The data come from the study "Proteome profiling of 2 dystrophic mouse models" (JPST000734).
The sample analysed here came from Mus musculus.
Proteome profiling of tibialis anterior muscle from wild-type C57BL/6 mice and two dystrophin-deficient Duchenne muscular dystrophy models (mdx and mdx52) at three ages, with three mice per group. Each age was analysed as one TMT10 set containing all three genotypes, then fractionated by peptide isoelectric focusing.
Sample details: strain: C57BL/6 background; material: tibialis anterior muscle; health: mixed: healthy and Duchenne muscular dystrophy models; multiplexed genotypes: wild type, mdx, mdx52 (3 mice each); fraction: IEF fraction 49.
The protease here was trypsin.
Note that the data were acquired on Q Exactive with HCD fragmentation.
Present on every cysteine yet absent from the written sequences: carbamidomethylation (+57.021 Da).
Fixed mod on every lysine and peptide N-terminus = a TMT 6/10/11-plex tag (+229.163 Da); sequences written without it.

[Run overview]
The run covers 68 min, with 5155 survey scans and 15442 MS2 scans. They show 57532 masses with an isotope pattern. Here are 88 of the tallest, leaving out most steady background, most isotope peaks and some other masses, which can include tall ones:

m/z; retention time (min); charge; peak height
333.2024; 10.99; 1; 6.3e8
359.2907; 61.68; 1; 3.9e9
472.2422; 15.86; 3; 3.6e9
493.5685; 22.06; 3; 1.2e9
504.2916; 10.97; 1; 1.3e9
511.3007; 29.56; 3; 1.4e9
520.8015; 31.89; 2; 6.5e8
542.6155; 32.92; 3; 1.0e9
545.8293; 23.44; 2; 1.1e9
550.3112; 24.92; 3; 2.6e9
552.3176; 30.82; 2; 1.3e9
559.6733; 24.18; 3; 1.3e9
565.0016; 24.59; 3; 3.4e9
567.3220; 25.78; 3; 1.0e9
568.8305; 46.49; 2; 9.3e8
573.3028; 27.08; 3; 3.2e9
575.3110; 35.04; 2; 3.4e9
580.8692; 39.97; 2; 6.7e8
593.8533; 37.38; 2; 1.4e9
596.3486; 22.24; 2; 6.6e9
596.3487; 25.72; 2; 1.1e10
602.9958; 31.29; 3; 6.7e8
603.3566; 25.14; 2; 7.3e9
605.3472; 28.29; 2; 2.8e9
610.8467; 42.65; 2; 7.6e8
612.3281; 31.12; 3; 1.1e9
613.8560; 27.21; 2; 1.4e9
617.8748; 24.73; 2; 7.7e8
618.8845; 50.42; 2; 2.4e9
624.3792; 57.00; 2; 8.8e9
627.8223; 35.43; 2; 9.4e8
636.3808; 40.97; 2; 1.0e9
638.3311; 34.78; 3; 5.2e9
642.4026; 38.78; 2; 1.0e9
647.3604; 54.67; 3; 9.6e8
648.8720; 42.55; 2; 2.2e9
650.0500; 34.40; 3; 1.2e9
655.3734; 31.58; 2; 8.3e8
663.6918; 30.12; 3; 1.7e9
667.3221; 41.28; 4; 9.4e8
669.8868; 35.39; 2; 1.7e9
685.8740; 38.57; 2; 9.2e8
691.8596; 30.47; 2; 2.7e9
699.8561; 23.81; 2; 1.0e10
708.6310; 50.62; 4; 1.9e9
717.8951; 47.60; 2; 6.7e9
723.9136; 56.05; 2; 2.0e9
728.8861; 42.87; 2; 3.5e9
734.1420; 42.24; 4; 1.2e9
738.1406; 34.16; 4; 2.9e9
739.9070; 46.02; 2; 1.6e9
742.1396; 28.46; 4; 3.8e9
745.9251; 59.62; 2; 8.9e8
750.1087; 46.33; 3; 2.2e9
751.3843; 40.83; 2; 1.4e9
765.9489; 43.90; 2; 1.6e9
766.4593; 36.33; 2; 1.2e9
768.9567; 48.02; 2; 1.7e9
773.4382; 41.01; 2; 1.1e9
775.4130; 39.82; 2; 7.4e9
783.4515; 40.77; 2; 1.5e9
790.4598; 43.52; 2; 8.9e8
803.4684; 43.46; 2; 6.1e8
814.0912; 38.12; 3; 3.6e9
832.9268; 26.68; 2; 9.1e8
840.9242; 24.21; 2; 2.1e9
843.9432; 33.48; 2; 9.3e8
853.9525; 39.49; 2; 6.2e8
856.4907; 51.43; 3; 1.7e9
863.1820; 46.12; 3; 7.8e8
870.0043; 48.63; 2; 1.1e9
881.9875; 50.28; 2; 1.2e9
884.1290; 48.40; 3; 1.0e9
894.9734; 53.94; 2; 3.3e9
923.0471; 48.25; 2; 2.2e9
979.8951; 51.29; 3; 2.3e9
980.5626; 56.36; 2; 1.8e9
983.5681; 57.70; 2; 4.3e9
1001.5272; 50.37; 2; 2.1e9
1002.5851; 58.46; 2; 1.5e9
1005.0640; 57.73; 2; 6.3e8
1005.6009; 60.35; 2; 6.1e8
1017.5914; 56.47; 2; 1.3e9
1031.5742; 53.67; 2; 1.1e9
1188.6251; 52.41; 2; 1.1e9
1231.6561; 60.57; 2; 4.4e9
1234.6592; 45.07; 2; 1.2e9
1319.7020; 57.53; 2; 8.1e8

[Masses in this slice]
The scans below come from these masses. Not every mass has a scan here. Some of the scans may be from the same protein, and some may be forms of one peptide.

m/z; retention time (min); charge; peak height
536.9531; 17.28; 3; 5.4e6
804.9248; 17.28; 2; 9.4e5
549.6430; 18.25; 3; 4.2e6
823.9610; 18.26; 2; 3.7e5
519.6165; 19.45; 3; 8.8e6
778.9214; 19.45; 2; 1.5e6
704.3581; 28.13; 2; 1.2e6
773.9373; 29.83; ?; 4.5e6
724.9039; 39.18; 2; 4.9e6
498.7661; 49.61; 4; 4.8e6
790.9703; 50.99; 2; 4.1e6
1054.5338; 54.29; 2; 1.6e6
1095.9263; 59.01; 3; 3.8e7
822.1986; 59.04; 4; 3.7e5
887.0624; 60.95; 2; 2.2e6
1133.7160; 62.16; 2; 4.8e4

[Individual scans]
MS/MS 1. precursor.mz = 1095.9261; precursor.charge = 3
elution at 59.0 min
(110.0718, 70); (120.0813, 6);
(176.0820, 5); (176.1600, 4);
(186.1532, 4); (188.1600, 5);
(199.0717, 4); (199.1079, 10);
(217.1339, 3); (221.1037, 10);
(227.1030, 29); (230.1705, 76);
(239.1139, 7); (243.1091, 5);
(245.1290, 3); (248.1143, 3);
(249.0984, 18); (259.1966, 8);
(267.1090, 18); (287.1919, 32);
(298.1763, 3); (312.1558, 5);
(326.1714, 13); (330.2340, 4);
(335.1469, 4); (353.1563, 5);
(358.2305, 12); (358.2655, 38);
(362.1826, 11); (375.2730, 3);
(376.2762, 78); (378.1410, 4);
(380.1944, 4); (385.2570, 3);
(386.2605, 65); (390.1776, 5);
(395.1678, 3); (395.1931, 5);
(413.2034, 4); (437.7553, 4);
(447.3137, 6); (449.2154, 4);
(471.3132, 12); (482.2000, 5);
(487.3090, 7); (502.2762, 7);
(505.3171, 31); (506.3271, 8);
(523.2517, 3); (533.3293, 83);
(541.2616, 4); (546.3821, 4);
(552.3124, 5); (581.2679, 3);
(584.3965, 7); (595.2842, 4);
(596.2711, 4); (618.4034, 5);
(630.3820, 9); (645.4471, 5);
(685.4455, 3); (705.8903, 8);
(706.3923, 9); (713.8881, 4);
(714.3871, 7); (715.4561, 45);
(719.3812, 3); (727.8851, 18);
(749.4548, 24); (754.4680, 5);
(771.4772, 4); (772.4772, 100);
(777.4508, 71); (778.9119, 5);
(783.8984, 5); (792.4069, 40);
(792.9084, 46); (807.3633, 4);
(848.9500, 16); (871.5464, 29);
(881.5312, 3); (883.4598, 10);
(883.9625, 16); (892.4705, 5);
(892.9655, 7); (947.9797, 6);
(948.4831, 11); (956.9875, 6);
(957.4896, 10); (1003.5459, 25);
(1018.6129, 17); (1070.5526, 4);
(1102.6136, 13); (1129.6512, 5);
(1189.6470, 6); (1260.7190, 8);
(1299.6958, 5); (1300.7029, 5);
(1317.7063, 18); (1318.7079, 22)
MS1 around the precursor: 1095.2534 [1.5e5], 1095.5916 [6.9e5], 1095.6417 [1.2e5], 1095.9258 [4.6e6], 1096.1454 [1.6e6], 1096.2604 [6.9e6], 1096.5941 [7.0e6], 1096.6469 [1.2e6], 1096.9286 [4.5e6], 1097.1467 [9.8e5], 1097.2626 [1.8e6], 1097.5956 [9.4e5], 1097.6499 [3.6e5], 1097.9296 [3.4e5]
Fragment assignments: imm. H (110.07); imm. F (120.08); internal PE-CO (199.11); internal FP-CO (217.13); internal PE (227.10); tag ion (230.17); internal HE-CO (239.11); internal NQ (243.11); internal FP (245.13); internal HE-H2O (249.10); a1 (259.20); internal HE (267.11); b1 (287.19); internal PEV (326.17); internal SQH-H2O (335.15); internal SQH (353.16); y4^2 (358.23); a2 (358.27); internal HEL-H2O (362.18); y1 (376.28); internal HEL (380.19); b2 (386.26); internal NQF (390.18); internal QHE (395.17); internal PEVS (413.20); internal SQHE (482.20); y2-H2O (487.31); y2 (505.32); b3 (533.33); internal PEVSQ (541.26); y3 (618.40); b4 (630.38); y4 (715.46); b11^2 (727.89); a5 (749.45); y5-H2O (754.47); y5 (772.48); b5 (777.45); b12-NH3^2 (783.90); b12^2 (792.41); b12^2 iso1 (792.91); b13^2 (848.95); y6 (871.55); b14-H2O^2 (883.46); b14-H2O^2 iso1 (883.96); b14^2 (892.47); b14^2 iso1 (892.97); b15-H2O^2 (947.98); b15-H2O^2 iso1 (948.48); b15^2 (956.99); b15^2 iso1 (957.49); b7 (1003.55); y7 (1018.61); b17^2 (1070.55); b8 (1102.61); y8-NH3 (1129.65); b9 (1189.65); y9 (1260.72); b10-H2O (1299.70); b10-H2O iso1 (1300.70); b10 (1317.71); b10 iso1 (1318.71)
Putative peptide: GVFPFPEVSQHELSEINQFVGPLEK (prob. 0.99)
From: Complex I assembly factor ACAD9, mitochondrial (Acad9, Q8JZN5)
Probable co-eluting peptide: QLITFTQELQDVVAK (2+, m/z 1096.14): y2 (447.31); b2 (471.31); y3 (546.38); b3 (584.40); y4 (645.45); b4 (685.45)

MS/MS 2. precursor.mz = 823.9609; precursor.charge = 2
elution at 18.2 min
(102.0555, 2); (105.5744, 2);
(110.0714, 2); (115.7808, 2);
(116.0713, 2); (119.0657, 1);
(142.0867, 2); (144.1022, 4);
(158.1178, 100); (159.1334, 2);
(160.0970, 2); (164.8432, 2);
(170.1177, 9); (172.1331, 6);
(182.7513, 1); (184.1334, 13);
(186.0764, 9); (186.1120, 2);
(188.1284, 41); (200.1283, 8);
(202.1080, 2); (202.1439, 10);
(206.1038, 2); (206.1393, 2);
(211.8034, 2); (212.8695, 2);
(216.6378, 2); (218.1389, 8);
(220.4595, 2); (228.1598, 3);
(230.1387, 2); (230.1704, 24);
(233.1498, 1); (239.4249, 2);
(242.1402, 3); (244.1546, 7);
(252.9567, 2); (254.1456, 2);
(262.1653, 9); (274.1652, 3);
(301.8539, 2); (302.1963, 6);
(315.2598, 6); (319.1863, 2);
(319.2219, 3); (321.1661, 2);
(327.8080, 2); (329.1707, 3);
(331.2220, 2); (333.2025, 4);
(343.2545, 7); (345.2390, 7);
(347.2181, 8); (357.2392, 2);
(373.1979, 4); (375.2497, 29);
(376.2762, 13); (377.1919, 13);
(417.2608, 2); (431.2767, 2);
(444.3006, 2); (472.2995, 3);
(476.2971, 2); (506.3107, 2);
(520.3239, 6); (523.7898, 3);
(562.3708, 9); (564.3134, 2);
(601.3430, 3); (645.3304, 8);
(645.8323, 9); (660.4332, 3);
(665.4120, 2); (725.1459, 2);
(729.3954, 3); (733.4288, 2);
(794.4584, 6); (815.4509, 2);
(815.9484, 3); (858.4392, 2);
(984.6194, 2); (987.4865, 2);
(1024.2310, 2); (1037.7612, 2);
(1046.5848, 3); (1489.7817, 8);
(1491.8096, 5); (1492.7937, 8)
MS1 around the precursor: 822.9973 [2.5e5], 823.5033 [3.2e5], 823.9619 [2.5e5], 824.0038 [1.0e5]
Fragment assignments: imm. E (102.06); tag ion (230.17); a1 (315.26); b1 (343.25); y1 (376.28); a2 (444.30); b2 (472.30); y6^2 (523.79); b3 (601.34); y3 (660.43); b4 (729.40); precursor-NH3^2 (815.45); precursor-NH3^2 iso1 (815.95); b5 (858.44); b6 (987.49); y6 (1046.58)
Putative peptide: IEEQEEQRK (prob. 0.90)
From: Isoform 2 of Eukaryotic translation initiation factor 4 gamma 3 (Eif4g3, Q80XI3-2) (or a close relative)

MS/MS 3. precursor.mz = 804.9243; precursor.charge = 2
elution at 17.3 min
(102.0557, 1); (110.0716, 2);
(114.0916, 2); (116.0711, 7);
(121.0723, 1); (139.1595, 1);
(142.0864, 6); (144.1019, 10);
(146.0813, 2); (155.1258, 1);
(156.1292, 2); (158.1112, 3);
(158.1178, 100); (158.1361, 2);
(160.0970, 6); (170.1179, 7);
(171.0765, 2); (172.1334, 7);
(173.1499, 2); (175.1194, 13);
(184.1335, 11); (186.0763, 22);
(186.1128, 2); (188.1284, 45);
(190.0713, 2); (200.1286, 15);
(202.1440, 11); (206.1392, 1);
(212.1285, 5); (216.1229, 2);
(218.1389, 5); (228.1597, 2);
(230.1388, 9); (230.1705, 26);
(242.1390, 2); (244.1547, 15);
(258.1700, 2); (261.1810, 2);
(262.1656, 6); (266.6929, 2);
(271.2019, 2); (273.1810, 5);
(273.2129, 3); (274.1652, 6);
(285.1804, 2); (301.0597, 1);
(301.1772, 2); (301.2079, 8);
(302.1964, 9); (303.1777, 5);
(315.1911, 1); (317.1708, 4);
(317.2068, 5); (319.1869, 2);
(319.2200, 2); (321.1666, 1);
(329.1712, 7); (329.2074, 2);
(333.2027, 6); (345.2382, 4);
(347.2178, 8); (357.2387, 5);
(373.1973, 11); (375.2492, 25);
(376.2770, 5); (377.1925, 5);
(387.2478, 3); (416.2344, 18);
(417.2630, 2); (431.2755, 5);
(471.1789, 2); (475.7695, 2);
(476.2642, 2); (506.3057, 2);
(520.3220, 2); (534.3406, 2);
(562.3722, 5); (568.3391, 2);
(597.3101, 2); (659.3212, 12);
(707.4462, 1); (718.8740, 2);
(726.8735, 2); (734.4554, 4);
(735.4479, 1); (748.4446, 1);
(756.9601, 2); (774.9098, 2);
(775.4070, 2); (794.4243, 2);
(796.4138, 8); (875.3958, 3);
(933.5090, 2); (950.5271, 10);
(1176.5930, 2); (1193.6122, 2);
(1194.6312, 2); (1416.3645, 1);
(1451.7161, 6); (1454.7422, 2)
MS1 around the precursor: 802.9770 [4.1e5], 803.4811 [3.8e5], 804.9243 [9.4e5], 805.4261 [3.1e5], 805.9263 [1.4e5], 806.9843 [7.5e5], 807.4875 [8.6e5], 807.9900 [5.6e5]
Fragment assignments: imm. E (102.06); y1 (175.12); tag ion (230.17); a1 (273.21); b1 (301.21); b2 (416.23); y6^2 (475.77); y8^2 (597.31); b4 (659.32); y4 (734.46); precursor-NH3^2 (796.41); b6 (875.40); y6-NH3 (933.51); y6 (950.53); y8-NH3 (1176.59); y8 (1193.61)
Putative peptide: ADQDSEAMKR (prob. 0.90)
From: Talin-1 (Tln1, P26039) (or a close relative)

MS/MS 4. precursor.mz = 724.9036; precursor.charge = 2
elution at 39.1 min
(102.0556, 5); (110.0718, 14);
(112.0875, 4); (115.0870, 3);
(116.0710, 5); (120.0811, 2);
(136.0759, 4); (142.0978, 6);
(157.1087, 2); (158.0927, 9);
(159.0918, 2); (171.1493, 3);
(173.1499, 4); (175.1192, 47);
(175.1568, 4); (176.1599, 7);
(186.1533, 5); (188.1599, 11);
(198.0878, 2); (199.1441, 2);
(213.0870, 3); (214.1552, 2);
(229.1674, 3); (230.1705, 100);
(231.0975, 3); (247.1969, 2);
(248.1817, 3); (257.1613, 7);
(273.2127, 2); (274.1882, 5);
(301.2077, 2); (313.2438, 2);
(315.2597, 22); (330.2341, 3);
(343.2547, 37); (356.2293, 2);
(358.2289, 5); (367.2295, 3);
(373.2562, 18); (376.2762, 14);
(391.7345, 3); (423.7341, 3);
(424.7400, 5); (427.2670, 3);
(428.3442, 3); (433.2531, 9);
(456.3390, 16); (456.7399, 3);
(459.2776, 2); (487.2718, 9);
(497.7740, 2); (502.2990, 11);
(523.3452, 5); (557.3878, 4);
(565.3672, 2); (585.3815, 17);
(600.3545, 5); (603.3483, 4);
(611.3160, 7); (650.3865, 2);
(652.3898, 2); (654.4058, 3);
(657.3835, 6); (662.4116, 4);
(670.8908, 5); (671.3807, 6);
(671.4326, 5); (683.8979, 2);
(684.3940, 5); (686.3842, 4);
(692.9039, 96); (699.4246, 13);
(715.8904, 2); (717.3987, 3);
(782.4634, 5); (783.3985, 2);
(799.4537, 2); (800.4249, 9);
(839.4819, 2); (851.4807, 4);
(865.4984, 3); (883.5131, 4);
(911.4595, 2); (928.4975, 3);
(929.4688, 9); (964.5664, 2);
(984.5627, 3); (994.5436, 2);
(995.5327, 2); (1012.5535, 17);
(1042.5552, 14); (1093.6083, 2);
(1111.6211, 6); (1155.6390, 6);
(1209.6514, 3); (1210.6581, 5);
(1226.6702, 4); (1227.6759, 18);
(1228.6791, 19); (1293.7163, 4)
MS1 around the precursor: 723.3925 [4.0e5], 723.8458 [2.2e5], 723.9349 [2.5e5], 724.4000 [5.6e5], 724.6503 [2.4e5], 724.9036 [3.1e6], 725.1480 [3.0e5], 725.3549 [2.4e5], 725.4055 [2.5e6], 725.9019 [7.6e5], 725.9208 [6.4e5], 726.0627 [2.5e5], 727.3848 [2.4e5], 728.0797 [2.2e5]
Fragment assignments: imm. E (102.06); imm. R-NH3 (112.09); y1-H2O (157.11); y1-NH3 (158.09); y1 (175.12); tag ion (230.17); y2-NH3 (257.16); y2 (274.19); a1 (315.26); b1 (343.25); y3-NH3 (356.23); y3 (373.26); a2 (428.34); b2 (456.34); y4 (502.30); a3 (557.39); b3 (585.38); y5 (603.35); a4 (671.43); y6-CH4SO (686.38); precursor-CH4SO^2 (692.90); b4 (699.42); b5-CH4SO (782.46); y7-CH4SO (800.42); b6-CH4SO (883.51); y8-CH4SO (929.47); b7-CH4SO (1012.55); y9-CH4SO (1042.56); b8-CH4SO (1111.62)
Putative peptide: LLENM[Oxidation]TEVVR (prob. 0.99)
From: Pyridoxal-dependent decarboxylase domain-containing protein 1 (Pdxdc1, Q99K01)

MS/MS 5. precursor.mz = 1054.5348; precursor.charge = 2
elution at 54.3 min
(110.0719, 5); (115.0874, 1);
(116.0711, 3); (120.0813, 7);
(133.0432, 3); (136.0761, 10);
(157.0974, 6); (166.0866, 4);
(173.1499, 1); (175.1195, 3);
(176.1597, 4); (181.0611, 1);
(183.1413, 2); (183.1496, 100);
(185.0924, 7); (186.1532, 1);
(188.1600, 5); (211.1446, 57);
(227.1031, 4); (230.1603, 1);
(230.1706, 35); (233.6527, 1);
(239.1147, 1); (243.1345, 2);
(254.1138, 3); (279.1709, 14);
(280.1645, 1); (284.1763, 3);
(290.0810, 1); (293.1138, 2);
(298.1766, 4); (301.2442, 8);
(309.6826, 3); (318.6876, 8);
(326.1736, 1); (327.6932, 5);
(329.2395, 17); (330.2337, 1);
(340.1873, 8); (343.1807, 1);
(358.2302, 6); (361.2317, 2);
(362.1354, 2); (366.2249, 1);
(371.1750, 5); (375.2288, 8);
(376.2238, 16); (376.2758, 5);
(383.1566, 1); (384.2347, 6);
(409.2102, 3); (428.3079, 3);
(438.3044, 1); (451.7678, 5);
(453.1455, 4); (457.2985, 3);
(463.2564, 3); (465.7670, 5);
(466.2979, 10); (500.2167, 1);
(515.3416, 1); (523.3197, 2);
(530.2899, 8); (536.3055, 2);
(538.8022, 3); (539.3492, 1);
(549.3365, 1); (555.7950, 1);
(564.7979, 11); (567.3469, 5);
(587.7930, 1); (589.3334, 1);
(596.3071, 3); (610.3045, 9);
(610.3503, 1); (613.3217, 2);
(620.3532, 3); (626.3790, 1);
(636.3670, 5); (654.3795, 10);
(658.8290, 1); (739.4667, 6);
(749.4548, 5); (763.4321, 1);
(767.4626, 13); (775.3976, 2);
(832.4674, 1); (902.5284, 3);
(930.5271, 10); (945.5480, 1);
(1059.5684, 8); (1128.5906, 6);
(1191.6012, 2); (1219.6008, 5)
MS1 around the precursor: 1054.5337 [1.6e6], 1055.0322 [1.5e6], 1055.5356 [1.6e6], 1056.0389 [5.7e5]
Fragment assignments: imm. H (110.07); imm. F (120.08); imm. C(cam) (133.04); imm. Y (136.08); y1 (166.09); tag ion (230.17); y2 (279.17); internal SPL-H2O (280.16); internal SPL (298.18); a1 (301.24); b1 (329.24); internal PIE (340.19); internal CPI (371.18); y3 (376.22); a2 (438.30); internal YEC (453.15); y4 (463.26); b2 (466.30); internal ECPI (500.22); a3 (539.35); b3-H2O (549.34); b3 (567.35); b8^2 (610.30); b4-H2O (636.37); b4 (654.38); b9^2 (658.83); a5 (739.47); b5-H2O (749.45); b5 (767.46); a6 (902.53); b6 (930.53); b7 (1059.57); a8 (1191.60); b8 (1219.60)
Putative peptide: VHTSLYECPIESSPLF (prob. 0.99)
From: Laminin subunit alpha-4 (Lama4, P97927)

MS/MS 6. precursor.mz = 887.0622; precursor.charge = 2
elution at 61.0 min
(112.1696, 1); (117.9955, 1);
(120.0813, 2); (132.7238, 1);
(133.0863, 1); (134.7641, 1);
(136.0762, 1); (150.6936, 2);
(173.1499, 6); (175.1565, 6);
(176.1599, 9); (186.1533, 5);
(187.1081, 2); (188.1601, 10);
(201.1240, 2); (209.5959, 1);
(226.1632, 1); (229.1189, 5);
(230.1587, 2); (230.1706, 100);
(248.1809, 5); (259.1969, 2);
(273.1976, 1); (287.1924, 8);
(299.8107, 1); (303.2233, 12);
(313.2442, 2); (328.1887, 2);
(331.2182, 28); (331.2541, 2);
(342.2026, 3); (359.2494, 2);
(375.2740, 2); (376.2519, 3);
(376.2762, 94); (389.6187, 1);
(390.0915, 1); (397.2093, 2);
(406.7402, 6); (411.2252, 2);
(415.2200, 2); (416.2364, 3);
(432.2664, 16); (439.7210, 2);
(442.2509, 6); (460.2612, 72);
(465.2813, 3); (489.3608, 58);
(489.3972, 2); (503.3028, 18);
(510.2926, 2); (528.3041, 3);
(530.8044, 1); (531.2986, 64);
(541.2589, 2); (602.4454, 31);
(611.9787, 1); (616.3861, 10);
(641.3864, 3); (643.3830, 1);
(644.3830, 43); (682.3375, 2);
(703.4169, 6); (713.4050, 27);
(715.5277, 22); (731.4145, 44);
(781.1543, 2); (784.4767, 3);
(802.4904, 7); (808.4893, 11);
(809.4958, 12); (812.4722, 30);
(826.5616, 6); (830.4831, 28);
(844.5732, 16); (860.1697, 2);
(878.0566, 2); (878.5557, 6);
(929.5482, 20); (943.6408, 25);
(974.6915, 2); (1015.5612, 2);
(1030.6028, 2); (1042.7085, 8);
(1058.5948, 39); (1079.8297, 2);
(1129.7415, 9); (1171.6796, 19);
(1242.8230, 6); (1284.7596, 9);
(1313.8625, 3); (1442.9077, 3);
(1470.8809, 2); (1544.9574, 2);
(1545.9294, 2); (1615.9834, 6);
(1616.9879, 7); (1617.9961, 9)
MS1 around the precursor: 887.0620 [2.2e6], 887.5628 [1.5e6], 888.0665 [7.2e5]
Fragment assignments: internal SV (187.11); internal LS (201.12); internal VE (229.12); tag ion (230.17); a1 (303.22); internal VVE (328.19); b1 (331.22); internal VEL (342.20); y1-NH3 (359.25); y1 (376.28); internal SVVE (415.22); a2 (432.27); b2-H2O (442.25); b2 (460.26); y2 (489.36); a3 (503.30); b3 (531.30); y3 (602.45); a4 (616.39); b4 (644.38); a5 (703.42); b5-H2O (713.41); y4 (715.53); b5 (731.41); a6 (802.49); b6-H2O (812.47); y5-H2O (826.56); b6 (830.48); y5 (844.57); precursor-H2O^2 (878.06); precursor-NH3^2 (878.56); b7 (929.55); y6 (943.64); a8 (1030.60); y7 (1042.71); b8 (1058.59); y8 (1129.74); b9 (1171.68); y9 (1242.82); b10 (1284.76); y10 (1313.86); y11 (1442.91)
Putative peptide: TEALSVVELLLK (prob. 0.99)
From: Proteasome adapter and scaffold protein ECM29 (Ecpas, Q6PDI5)

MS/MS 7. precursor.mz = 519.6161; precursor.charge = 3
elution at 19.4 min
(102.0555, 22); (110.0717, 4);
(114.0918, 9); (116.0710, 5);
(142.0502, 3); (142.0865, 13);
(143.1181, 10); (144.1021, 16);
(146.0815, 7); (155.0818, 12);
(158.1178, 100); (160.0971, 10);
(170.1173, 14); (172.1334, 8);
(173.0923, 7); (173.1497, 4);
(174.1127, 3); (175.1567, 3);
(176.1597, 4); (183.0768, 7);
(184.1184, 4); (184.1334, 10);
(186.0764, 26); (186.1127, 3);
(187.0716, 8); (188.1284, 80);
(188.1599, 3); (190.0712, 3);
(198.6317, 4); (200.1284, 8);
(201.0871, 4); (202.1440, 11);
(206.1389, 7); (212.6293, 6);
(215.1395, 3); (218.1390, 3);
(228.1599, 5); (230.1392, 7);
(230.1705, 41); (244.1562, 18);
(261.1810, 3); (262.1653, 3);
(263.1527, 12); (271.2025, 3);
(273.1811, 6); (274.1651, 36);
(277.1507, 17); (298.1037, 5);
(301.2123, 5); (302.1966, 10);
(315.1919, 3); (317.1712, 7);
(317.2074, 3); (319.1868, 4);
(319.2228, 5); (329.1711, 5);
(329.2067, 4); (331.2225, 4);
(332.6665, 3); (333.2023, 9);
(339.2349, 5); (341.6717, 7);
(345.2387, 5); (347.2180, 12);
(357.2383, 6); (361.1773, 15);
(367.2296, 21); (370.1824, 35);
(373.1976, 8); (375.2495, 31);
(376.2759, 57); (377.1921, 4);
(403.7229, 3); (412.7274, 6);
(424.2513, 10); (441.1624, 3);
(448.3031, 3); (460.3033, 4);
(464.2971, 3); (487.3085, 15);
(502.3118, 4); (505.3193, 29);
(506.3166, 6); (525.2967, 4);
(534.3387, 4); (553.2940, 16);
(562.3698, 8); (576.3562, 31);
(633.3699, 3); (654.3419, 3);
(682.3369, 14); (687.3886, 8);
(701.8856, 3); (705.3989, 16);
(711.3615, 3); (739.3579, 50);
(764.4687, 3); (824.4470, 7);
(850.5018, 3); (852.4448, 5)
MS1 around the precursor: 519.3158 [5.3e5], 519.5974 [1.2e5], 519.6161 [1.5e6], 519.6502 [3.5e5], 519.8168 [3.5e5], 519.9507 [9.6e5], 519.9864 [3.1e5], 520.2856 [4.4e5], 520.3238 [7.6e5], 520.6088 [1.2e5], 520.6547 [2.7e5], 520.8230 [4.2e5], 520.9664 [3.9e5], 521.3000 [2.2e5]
Fragment assignments: imm. E (102.06); imm. H (110.07); b1^2 (184.12); b2^2 (212.63); tag ion (230.17); y2-H2O^2 (244.16); b3^2 (277.15); b4-H2O^2 (332.67); a1 (339.23); b4^2 (341.67); b5-H2O^2 (361.18); b1 (367.23); b5^2 (370.18); y1 (376.28); b2 (424.25); y2-H2O (487.31); y2 (505.32); a3 (525.30); b3 (553.29); y3 (576.36); a4 (654.34); b4 (682.34); y4-H2O (687.39); y4 (705.40); a5 (711.36); b5 (739.36); a6 (824.45); b6 (852.44)
Putative peptide: HGEEGIEAEK (prob. 0.99)
From: Damage-control phosphatase ARMT1 (Armt1, A6H630)

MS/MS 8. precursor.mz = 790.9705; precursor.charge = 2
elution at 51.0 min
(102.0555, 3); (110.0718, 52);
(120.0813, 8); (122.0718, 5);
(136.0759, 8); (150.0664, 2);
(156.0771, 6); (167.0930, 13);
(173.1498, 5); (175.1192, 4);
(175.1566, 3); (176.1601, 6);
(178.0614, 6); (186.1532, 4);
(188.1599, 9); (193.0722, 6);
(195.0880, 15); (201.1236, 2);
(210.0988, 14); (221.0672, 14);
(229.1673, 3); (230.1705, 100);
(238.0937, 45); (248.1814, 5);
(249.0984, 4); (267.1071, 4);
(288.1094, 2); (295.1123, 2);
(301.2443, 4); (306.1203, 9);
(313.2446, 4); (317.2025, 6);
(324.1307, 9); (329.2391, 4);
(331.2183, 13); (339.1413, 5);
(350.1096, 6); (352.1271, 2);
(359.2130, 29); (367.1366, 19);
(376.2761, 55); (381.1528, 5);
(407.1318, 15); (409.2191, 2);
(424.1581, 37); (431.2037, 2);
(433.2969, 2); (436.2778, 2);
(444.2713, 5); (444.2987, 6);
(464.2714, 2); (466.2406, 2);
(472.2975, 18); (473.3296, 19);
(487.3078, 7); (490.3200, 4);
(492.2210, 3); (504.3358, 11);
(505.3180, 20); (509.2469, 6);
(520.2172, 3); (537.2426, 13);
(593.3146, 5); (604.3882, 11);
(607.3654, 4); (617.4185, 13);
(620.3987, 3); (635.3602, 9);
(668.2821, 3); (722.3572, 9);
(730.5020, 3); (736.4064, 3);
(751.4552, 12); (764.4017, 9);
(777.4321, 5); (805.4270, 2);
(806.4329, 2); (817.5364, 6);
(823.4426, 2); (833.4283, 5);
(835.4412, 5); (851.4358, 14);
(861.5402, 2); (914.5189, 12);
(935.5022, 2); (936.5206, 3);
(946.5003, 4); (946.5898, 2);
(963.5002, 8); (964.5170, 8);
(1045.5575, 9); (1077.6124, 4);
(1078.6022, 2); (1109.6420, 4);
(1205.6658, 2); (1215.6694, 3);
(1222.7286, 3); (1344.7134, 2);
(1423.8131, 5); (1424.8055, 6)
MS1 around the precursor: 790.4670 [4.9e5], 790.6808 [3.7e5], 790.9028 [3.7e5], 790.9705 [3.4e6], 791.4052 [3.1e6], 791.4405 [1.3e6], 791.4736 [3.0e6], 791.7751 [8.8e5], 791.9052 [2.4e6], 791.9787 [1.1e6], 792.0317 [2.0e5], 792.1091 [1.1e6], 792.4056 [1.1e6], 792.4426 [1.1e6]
Fragment assignments: imm. E (102.06); imm. Y (136.08); tag ion (230.17); a1 (331.22); b1 (359.21); y1 (376.28); a2 (444.30); b2 (472.30); y2-NH3 (487.31); y2 (504.34); a3 (607.37); y3 (617.42); b3 (635.36); y4 (730.50); a4 (736.41); b4 (764.40); y5 (817.54); a5 (823.44); b5-H2O (833.43); b5 (851.44); a6 (936.52); b6-H2O (946.50); b6 (964.52); b7 (1077.61); y7 (1109.64); b8 (1205.67); y8 (1222.73)
Putative peptide: ELYESILQK (prob. 0.99)
From: Phosphatidate cytidylyltransferase, mitochondrial (Tamm41, Q3TUH1)

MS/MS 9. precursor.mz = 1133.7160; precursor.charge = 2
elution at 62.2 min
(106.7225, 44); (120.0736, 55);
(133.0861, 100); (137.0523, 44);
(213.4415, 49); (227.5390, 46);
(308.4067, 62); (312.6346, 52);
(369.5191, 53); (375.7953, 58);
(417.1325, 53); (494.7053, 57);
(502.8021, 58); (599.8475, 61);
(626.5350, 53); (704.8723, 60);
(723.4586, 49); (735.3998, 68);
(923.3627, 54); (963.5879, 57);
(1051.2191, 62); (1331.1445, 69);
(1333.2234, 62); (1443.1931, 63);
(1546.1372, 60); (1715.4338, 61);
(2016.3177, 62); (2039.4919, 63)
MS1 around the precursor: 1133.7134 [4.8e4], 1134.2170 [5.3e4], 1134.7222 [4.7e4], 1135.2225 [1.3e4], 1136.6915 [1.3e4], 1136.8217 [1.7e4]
Fragment assignments: none made
Putative peptide: no reliable match

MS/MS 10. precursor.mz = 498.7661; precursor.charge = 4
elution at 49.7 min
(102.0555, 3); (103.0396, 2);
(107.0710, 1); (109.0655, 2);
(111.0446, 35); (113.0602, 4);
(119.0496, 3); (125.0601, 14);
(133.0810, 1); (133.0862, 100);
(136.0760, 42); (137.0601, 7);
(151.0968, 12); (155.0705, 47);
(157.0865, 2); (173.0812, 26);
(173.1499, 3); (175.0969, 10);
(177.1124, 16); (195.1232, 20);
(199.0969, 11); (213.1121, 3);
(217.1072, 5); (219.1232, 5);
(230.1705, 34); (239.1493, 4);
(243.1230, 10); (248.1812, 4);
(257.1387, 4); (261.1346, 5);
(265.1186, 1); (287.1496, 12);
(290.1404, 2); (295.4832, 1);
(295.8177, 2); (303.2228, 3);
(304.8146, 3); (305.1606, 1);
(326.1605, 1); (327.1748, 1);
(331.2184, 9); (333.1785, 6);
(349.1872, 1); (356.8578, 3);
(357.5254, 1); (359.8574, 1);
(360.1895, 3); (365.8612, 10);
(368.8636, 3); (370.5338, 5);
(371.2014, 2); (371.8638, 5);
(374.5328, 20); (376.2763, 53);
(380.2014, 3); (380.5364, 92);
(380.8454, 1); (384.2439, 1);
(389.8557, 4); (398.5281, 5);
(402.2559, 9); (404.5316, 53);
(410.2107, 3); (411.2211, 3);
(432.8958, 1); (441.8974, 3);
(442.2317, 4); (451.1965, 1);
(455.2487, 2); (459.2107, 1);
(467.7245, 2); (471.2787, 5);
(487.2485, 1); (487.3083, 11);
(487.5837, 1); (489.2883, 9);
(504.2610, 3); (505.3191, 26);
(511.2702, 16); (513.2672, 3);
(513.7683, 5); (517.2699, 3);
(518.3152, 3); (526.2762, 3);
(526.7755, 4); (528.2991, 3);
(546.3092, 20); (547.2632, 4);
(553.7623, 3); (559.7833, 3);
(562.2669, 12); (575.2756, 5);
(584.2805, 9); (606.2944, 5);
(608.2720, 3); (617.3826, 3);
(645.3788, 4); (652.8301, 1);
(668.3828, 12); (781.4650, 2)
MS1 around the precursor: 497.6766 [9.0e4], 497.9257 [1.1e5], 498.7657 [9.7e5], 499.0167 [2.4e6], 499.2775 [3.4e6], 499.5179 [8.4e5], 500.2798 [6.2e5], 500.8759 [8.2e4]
Fragment assignments: imm. E (102.06); imm. Y (136.08); tag ion (230.17); a1 (303.22); b1 (331.22); y1 (376.28); b2-H2O (384.24); b2 (402.26); y5-NH3^2 (459.21); y5^2 (467.72); b3-H2O (471.28); y2-H2O (487.31); b3 (489.29); y2 (505.32); a4 (518.32); b4-H2O (528.30); b4 (546.31); y7^2 (559.78); a5 (617.38); b5 (645.38); y3 (668.38); y4 (781.47)
Putative peptide: TASGVTQLADIYEK and a calcium ion in place of two protons (+37.947 Da), position not fixed by the fragments (prob. 0.90)
From: Voltage-dependent calcium channel subunit alpha-2/delta-1 (Cacna2d1, O08532)

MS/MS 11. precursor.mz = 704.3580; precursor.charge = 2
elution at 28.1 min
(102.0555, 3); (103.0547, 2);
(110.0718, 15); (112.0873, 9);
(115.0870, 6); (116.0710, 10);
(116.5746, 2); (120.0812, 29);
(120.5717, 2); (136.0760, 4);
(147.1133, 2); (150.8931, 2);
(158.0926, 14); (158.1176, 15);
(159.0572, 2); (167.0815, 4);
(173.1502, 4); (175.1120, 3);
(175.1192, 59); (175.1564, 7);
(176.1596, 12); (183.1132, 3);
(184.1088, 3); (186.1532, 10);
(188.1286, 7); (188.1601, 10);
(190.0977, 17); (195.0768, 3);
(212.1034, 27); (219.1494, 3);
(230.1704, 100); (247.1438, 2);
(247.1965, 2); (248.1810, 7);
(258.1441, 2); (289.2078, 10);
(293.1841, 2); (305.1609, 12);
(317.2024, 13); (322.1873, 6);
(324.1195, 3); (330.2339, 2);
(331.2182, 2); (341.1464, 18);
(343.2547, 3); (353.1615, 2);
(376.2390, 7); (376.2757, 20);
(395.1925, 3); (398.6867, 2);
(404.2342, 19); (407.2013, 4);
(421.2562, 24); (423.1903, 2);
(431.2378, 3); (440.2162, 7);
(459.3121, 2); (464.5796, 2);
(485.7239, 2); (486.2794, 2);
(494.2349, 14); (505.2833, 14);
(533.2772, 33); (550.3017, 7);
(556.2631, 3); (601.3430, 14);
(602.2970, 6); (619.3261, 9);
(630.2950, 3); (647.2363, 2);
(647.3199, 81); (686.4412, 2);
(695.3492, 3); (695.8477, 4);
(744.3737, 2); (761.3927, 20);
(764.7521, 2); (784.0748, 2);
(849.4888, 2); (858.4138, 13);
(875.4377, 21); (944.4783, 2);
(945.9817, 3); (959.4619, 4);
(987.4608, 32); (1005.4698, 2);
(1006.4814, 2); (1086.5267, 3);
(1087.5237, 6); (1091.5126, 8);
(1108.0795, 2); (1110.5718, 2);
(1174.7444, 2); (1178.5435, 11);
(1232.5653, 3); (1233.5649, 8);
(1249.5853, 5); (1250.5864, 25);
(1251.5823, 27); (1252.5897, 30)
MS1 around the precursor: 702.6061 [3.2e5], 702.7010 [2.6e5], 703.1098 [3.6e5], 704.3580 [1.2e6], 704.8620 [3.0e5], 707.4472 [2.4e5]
Fragment assignments: imm. E (102.06); imm. R-NH3 (112.09); imm. F (120.08); y1-NH3 (158.09); y1 (175.12); internal NP-CO (184.11); internal NP (212.10); internal VF-CO (219.15); tag ion (230.17); internal VF (247.14); a1 (289.21); y2-NH3 (305.16); b1 (317.20); y2 (322.19); internal ENP (341.15); a2 (376.24); b2 (404.23); y3 (421.26); internal PNEV (440.22); y8-NH3^2 (494.23); a3 (505.28); b3 (533.28); y4 (550.30); a4 (619.33); b4-NH3 (630.30); b4 (647.32); precursor-H2O^2 (695.35); precursor-NH3^2 (695.85); b5 (744.37); y6 (761.39); b6 (858.41); y7 (875.44); a7 (959.46); b7 (987.46); b8 (1086.53); y9 (1091.51)
Putative peptide: SSENPNEVFR (prob. 0.99)
From: Ubiquitin carboxyl-terminal hydrolase 5 (Usp5, P56399)

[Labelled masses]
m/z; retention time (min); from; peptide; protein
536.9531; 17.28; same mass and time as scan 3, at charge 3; ADQDSEAMKR; Tln1 (or a close relative)
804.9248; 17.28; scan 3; ADQDSEAMKR; Tln1 (or a close relative)
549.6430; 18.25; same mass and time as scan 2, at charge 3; IEEQEEQRK; Eif4g3 (or a close relative)
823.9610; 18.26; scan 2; IEEQEEQRK; Eif4g3 (or a close relative)
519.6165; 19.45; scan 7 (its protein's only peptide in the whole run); HGEEGIEAEK; Armt1 (rests on one peptide)
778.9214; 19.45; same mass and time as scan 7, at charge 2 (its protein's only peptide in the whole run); HGEEGIEAEK; Armt1 (rests on one peptide)
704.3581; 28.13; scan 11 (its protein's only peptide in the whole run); SSENPNEVFR; Usp5 (rests on one peptide)
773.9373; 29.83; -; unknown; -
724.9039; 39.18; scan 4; LLENM[Oxidation]TEVVR; Pdxdc1
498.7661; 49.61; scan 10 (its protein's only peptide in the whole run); TASGVTQLADIYEK with a calcium ion in place of two protons (+37.947 Da) (unlocalised); Cacna2d1 (rests on one peptide)
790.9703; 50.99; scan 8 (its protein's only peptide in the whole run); ELYESILQK; Tamm41 (rests on one peptide)
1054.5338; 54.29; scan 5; VHTSLYECPIESSPLF; Lama4
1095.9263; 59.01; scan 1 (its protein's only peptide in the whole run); GVFPFPEVSQHELSEINQFVGPLEK; Acad9 (rests on one peptide)
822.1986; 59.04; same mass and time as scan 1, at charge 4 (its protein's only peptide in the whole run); GVFPFPEVSQHELSEINQFVGPLEK; Acad9 (rests on one peptide)
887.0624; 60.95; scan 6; TEALSVVELLLK; Ecpas
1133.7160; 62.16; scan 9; unknown; -